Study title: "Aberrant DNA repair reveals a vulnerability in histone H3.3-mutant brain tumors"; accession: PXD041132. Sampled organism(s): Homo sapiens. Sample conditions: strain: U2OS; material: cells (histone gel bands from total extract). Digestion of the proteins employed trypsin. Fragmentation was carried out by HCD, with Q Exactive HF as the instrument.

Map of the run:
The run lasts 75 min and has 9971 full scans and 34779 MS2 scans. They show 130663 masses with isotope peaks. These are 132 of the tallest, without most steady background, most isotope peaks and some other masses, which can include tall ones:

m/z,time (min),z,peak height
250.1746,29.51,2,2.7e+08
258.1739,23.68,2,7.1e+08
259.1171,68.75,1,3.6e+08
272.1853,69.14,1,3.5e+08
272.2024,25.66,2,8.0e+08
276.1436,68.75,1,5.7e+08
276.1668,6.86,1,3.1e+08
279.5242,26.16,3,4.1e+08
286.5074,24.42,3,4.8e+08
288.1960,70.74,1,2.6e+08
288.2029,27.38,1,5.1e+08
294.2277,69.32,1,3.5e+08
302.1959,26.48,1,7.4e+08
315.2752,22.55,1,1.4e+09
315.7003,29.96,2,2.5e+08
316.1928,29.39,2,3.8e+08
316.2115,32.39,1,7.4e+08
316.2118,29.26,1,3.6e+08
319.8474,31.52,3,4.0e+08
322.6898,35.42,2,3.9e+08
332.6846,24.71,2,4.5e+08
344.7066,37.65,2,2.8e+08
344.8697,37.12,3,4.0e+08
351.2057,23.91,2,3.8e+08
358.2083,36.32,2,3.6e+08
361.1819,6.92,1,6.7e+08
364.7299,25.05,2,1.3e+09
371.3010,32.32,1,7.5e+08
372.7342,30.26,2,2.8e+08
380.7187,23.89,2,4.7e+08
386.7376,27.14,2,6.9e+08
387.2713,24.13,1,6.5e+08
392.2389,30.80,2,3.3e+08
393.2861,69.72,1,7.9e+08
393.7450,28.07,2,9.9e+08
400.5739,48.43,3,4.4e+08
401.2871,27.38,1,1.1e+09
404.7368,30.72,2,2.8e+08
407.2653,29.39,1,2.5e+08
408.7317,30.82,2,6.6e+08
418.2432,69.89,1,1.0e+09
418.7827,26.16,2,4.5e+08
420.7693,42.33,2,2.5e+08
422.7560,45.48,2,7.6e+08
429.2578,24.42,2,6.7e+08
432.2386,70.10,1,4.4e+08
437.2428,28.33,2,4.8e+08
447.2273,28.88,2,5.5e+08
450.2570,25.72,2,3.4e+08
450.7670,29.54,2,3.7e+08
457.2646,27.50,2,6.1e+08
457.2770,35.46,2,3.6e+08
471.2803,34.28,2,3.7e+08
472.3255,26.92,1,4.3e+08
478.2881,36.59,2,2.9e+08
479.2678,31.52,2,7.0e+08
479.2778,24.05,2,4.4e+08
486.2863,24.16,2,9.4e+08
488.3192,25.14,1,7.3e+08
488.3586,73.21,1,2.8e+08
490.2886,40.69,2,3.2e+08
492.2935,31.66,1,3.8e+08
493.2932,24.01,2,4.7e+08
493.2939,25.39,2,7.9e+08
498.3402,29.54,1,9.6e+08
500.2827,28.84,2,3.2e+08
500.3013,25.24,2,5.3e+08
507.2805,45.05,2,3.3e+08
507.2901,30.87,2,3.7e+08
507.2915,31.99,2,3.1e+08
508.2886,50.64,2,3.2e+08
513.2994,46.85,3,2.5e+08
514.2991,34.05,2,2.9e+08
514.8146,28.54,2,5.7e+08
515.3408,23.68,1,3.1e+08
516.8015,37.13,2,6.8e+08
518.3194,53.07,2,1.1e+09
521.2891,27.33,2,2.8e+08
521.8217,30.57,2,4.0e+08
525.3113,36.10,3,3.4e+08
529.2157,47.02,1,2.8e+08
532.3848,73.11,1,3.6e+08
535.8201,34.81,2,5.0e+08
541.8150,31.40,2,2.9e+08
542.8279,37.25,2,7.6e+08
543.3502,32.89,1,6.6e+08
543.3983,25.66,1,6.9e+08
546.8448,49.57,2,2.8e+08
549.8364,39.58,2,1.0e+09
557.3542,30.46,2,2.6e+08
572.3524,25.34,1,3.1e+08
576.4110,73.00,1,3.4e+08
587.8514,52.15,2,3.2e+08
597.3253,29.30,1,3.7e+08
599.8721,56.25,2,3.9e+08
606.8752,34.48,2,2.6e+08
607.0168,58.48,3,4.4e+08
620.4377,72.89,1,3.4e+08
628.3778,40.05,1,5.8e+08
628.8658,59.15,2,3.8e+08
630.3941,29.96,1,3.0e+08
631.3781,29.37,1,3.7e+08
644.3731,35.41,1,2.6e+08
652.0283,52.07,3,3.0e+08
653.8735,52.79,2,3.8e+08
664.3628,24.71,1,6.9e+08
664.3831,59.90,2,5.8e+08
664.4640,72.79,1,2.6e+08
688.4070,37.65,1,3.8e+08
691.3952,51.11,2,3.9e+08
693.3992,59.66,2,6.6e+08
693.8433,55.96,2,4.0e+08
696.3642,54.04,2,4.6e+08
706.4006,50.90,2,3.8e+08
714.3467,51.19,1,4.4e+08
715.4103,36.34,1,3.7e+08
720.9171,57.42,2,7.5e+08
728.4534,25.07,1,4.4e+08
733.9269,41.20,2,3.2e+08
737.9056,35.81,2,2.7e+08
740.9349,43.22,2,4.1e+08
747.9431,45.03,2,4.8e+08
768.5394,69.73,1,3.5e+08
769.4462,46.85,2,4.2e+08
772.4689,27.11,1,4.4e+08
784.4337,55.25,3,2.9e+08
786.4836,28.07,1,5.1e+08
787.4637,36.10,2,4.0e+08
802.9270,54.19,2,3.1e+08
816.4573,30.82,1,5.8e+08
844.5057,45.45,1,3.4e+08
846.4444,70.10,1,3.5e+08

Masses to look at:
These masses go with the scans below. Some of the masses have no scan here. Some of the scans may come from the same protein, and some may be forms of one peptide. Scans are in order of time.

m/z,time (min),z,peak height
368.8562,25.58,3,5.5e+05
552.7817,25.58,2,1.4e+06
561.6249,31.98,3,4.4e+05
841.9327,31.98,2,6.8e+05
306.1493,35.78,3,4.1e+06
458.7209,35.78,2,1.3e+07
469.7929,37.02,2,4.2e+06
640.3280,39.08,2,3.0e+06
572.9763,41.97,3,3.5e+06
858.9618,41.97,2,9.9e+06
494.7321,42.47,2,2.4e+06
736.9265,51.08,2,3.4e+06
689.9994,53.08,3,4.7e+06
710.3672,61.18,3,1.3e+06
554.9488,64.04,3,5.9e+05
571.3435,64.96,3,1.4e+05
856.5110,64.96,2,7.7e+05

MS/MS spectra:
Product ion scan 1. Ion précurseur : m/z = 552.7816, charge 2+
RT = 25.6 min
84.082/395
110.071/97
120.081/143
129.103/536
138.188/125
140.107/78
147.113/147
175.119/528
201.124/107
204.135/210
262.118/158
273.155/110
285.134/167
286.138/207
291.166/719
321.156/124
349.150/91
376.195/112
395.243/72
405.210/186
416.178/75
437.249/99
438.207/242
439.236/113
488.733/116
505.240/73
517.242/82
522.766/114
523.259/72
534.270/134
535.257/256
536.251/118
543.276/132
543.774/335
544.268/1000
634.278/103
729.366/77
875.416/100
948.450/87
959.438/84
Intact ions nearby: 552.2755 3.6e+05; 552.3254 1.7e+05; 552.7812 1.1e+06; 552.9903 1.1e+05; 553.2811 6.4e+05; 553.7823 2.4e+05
ID: KWREENSR (confidence 0.99)
Peaks accounted for: 175.119 [y1], 376.195 [y3], 505.240 [y4], 634.278 [y5], 488.733 [y7^2+], 729.366 [b5], 959.438 [y7-NH3], 543.774 [parent-H2O^2+], 544.268 [parent-NH3^2+], 84.082 [imm K-NH3]

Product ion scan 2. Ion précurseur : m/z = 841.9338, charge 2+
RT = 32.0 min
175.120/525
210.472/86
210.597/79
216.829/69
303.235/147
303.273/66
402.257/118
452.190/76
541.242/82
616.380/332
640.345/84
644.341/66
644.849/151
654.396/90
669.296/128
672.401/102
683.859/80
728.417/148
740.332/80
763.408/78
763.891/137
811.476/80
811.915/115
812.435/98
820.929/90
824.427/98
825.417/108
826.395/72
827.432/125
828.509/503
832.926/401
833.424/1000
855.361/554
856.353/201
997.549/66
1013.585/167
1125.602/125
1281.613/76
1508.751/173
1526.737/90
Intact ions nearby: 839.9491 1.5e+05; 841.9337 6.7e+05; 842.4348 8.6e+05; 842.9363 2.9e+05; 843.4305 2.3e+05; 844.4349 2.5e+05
ID: SASASHQADIK(+56.03)EARR (confidence 0.90)
Peaks accounted for: 175.120 [y1], 402.257 [y3], 828.509 [y6], 640.345 [y10^2+], 683.859 [y11^2+], 541.242 [b6], 669.296 [b7], 740.332 [b8], 855.361 [b9], 1281.613 [b12], 1508.751 [b14], 811.476 [y6-NH3], 997.549 [y8-NH3], 1125.602 [y9-NH3], 832.926 [parent-H2O^2+], 833.424 [parent-NH3^2+], 452.190 [HQAD internal]

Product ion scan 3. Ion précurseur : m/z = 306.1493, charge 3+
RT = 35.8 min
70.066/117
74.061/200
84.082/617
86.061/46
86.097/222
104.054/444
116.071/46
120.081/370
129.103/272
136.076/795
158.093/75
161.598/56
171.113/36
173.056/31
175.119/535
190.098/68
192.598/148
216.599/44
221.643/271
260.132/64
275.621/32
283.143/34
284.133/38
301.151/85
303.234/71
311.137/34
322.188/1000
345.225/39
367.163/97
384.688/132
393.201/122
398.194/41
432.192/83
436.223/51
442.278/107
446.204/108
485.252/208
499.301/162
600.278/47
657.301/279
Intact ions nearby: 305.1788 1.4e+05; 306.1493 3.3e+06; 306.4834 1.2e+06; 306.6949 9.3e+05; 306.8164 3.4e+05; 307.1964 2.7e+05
ID: MKGDYFR (confidence 0.99)
Peaks accounted for: 175.119 [y1], 322.188 [y2], 161.598 [y2^2+], 485.252 [y3], 600.278 [y4], 657.301 [y5], 393.201 [y6^2+], 432.192 [b4], 216.599 [b4^2+], 158.093 [y1-NH3], 384.688 [y6-NH3^2+], 173.056 [GD internal], 301.151 [KGD internal], 84.082 [imm K-NH3], 104.054 [imm M], 120.081 [imm F], 136.076 [imm Y]

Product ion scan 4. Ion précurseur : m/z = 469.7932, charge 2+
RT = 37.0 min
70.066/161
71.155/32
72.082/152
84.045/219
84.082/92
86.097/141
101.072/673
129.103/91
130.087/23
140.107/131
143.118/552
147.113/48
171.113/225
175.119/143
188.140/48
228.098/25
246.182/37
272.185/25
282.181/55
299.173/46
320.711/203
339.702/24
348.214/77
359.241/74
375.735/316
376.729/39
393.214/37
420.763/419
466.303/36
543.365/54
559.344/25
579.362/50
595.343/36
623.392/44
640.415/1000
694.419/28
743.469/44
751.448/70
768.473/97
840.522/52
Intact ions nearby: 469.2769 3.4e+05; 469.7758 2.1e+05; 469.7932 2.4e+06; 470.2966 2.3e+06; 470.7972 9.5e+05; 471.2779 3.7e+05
ID: GLQPK(+56.03)K(+56.03)R (confidence 0.90)
Peaks accounted for: 175.119 [y1], 359.241 [y2], 543.365 [y3], 640.415 [y4], 320.711 [y4^2+], 768.473 [y5], 171.113 [b2], 299.173 [b3], 623.392 [y4-NH3], 751.448 [y5-NH3], 143.118 [a2], 282.181 [PK(+56.03) internal], 466.303 [PK(+56.03)K(+56.03) internal], 70.066 [imm P], 84.045 [imm Q-NH3], 86.097 [imm L/I], 101.072 [imm Q]

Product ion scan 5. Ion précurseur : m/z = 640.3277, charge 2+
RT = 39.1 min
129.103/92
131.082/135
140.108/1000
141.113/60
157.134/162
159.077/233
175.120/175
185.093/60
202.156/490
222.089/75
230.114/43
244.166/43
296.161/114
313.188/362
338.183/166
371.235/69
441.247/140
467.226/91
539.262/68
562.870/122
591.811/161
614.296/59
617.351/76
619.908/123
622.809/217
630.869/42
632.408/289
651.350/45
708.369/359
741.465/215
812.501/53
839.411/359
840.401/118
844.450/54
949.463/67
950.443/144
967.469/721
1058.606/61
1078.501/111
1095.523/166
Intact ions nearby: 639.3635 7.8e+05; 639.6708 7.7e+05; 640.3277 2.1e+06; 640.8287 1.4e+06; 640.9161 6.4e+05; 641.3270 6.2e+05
ID: K(+56.03)QQMGK(+56.03)EYR (confidence 0.90)
Peaks accounted for: 175.120 [y1], 338.183 [y2], 467.226 [y3], 651.350 [y4], 708.369 [y5], 839.411 [y6], 967.469 [y7], 1095.523 [y8], 313.188 [b2], 441.247 [b3], 949.463 [y7-H2O], 950.443 [y7-NH3], 1078.501 [y8-NH3], 539.262 [y8-H2O^2+], 296.161 [b2-NH3], 157.134 [a1]

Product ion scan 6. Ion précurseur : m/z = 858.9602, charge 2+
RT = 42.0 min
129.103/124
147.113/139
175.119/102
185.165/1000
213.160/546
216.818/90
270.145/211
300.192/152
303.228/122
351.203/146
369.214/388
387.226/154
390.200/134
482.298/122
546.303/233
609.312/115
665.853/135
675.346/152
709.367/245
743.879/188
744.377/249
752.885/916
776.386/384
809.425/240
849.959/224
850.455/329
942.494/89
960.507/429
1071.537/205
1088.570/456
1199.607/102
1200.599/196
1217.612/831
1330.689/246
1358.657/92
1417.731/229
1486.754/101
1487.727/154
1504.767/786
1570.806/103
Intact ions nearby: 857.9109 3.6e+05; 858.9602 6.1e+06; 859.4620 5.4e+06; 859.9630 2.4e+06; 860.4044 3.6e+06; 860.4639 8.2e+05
ID: VISSIEQK(+56.03)TERNEK (confidence 0.90)
Peaks accounted for: 147.113 [y1], 390.200 [y3], 546.303 [y4], 675.346 [y5], 776.386 [y6], 960.507 [y7], 1088.570 [y8], 1217.612 [y9], 609.312 [y9^2+], 1330.689 [y10], 665.853 [y10^2+], 1417.731 [y11], 709.367 [y11^2+], 1504.767 [y12], 752.885 [y12^2+], 809.425 [y13^2+], 213.160 [b2], 300.192 [b3], 387.226 [b4], 1570.806 [b13], 129.103 [y1-H2O], 942.494 [y7-H2O], 1071.537 [y8-NH3], 1199.607 [y9-H2O], 1200.599 [y9-NH3], 1486.754 [y12-H2O], 1487.727 [y12-NH3], 743.879 [y12-H2O^2+], 744.377 [y12-NH3^2+], 369.214 [b4-H2O], 482.298 [b5-H2O], 185.165 [a2], 849.959 [parent-H2O^2+], 850.455 [parent-NH3^2+]

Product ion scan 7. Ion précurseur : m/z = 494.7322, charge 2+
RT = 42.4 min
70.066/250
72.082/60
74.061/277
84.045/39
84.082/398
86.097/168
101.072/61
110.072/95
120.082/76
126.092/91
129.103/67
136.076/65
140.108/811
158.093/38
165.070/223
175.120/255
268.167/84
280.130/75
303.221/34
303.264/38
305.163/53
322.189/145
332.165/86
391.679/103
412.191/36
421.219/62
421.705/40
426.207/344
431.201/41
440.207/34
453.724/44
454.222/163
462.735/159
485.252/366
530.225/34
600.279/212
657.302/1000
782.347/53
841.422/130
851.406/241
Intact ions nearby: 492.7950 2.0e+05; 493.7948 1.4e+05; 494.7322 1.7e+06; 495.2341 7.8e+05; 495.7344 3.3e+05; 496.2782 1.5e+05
Compared with scan 3, this peptide measures about 72.02 Da heavier. The peaks in common include that scan's y1, y2, y3, y4 and y5.
ID: M(+15.99)K(+56.03)GDYFR (confidence 0.90)
Peaks accounted for: 175.120 [y1], 322.189 [y2], 485.252 [y3], 600.279 [y4], 657.302 [y5], 841.422 [y6], 421.219 [y6^2+], 332.165 [b2], 158.093 [y1-NH3], 305.163 [y2-NH3], 268.167 [b2-CH4SO], 462.735 [parent-CH4SO^2+], 120.082 [imm F], 136.076 [imm Y]

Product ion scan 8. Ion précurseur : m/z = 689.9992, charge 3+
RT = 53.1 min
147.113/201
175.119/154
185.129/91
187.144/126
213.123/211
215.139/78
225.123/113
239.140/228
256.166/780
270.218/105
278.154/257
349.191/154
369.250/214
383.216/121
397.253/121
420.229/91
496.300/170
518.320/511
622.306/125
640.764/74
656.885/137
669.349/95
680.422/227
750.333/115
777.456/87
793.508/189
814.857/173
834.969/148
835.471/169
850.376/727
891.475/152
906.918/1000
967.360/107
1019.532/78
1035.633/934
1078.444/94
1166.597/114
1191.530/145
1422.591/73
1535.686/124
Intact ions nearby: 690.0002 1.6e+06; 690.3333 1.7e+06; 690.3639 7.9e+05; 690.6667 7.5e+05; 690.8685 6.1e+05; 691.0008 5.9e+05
ID: AK(+56.03)LAEQAERYDDMAAAMK (confidence 0.90)
Peaks accounted for: 147.113 [y1], 278.154 [y2], 349.191 [y3], 420.229 [y4], 622.306 [y6], 750.333 [y13^2+], 814.857 [y14^2+], 850.376 [y15^2+], 906.918 [y16^2+], 256.166 [b2], 369.250 [b3], 185.129 [b3^2+], 239.140 [b2-NH3]

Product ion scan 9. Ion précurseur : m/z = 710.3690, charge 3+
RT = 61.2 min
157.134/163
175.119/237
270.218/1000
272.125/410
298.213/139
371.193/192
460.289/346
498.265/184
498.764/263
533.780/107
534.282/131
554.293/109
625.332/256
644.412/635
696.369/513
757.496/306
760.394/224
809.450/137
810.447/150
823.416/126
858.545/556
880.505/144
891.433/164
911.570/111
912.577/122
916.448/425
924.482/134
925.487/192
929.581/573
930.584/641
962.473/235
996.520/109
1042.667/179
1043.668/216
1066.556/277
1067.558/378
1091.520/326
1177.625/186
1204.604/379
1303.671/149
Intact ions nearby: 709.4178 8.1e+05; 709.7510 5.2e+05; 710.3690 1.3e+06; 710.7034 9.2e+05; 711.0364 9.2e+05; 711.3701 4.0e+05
ID: K(+56.03)IGEAEAAVIEAMGKAEAER (confidence 0.40)
Peaks accounted for: 175.119 [y1], 760.394 [y7], 891.433 [y8], 962.473 [y9], 1091.520 [y10], 1204.604 [y11], 1303.671 [y12], 823.416 [y16^2+], 916.448 [y18^2+], 298.213 [b2], 157.134 [a1], 270.218 [a2], 272.125 [AEA internal], 371.193 [IGEA internal]

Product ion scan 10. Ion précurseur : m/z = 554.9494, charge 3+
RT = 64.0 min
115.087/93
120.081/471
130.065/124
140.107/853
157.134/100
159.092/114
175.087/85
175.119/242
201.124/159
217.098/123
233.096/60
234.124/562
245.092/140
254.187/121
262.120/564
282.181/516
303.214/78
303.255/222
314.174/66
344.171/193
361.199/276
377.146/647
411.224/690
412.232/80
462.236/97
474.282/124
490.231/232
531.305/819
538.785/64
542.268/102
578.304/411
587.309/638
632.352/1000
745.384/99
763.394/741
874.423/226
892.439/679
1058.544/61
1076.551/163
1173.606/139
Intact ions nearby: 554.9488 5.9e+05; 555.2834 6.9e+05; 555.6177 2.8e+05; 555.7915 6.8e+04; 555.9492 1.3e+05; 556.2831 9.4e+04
ID: unassigned

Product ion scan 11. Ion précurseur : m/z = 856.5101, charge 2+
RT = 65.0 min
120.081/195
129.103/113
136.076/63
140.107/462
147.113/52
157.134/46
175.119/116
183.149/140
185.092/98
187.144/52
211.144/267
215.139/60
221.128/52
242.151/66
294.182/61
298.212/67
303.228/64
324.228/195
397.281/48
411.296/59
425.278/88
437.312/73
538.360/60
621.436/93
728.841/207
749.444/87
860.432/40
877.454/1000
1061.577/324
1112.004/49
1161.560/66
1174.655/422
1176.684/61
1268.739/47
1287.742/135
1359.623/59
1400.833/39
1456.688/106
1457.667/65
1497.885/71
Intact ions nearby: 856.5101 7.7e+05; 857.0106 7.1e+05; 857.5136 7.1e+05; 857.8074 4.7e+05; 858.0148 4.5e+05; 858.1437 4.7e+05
ID: LTPLILK(+56.03)PFGNSISR (confidence 0.90)
Peaks accounted for: 175.119 [y1], 877.454 [y8], 1061.577 [y9], 1174.655 [y10], 1287.742 [y11], 1400.833 [y12], 1497.885 [y13], 749.444 [y13^2+], 215.139 [b2], 425.278 [b4], 538.360 [b5], 860.432 [y8-NH3], 294.182 [b3-H2O], 187.144 [a2], 397.281 [a4], 183.149 [PL-CO internal], 211.144 [PL internal], 298.212 [LK(+56.03) internal], 324.228 [PLI internal], 411.296 [ILK(+56.03) internal], 437.312 [PLIL internal], 621.436 [PLILK(+56.03) internal], 120.081 [imm F]

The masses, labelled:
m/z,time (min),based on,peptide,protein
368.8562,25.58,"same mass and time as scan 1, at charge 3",KWREENSR,EMC2
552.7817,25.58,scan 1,KWREENSR,EMC2
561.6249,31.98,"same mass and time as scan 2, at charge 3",SASASHQADIK(+56.03)EARR,LBR
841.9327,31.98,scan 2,SASASHQADIK(+56.03)EARR,LBR
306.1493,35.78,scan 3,MKGDYFR,YWHAB (or a close relative)
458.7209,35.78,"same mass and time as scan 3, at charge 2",MKGDYFR,YWHAB (or a close relative)
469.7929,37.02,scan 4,GLQPK(+56.03)K(+56.03)R,TBCC
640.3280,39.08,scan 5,K(+56.03)QQMGK(+56.03)EYR,YWHAB
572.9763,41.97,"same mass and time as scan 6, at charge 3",VISSIEQK(+56.03)TERNEK,YWHAB
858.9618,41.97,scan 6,VISSIEQK(+56.03)TERNEK,YWHAB
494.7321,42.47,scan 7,M(+15.99)K(+56.03)GDYFR,YWHAB (or a close relative)
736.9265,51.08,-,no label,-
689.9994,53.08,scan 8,AK(+56.03)LAEQAERYDDMAAAMK,YWHAB
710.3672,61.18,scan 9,K(+56.03)IGEAEAAVIEAMGKAEAER (only a guess),"FLOT2, if the peptide is right"
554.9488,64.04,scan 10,no label,-
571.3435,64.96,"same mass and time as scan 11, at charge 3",LTPLILK(+56.03)PFGNSISR,LBR
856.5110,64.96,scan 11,LTPLILK(+56.03)PFGNSISR,LBR

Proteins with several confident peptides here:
- Scans 2 and 11: 2 peptides of Delta(14)-sterol reductase LBR (LBR, Q14739). These scans cover residues 97-111 and 117-131 of its 615 residues.
- Scans 3, 5, 6, 7 and 8: 4 peptides of 14-3-3 protein beta/alpha (YWHAB, P31946). These scans cover residues 12-29, 63-85 and 123-129 of its 246 residues. 1 of the peptides could also come from a close relative.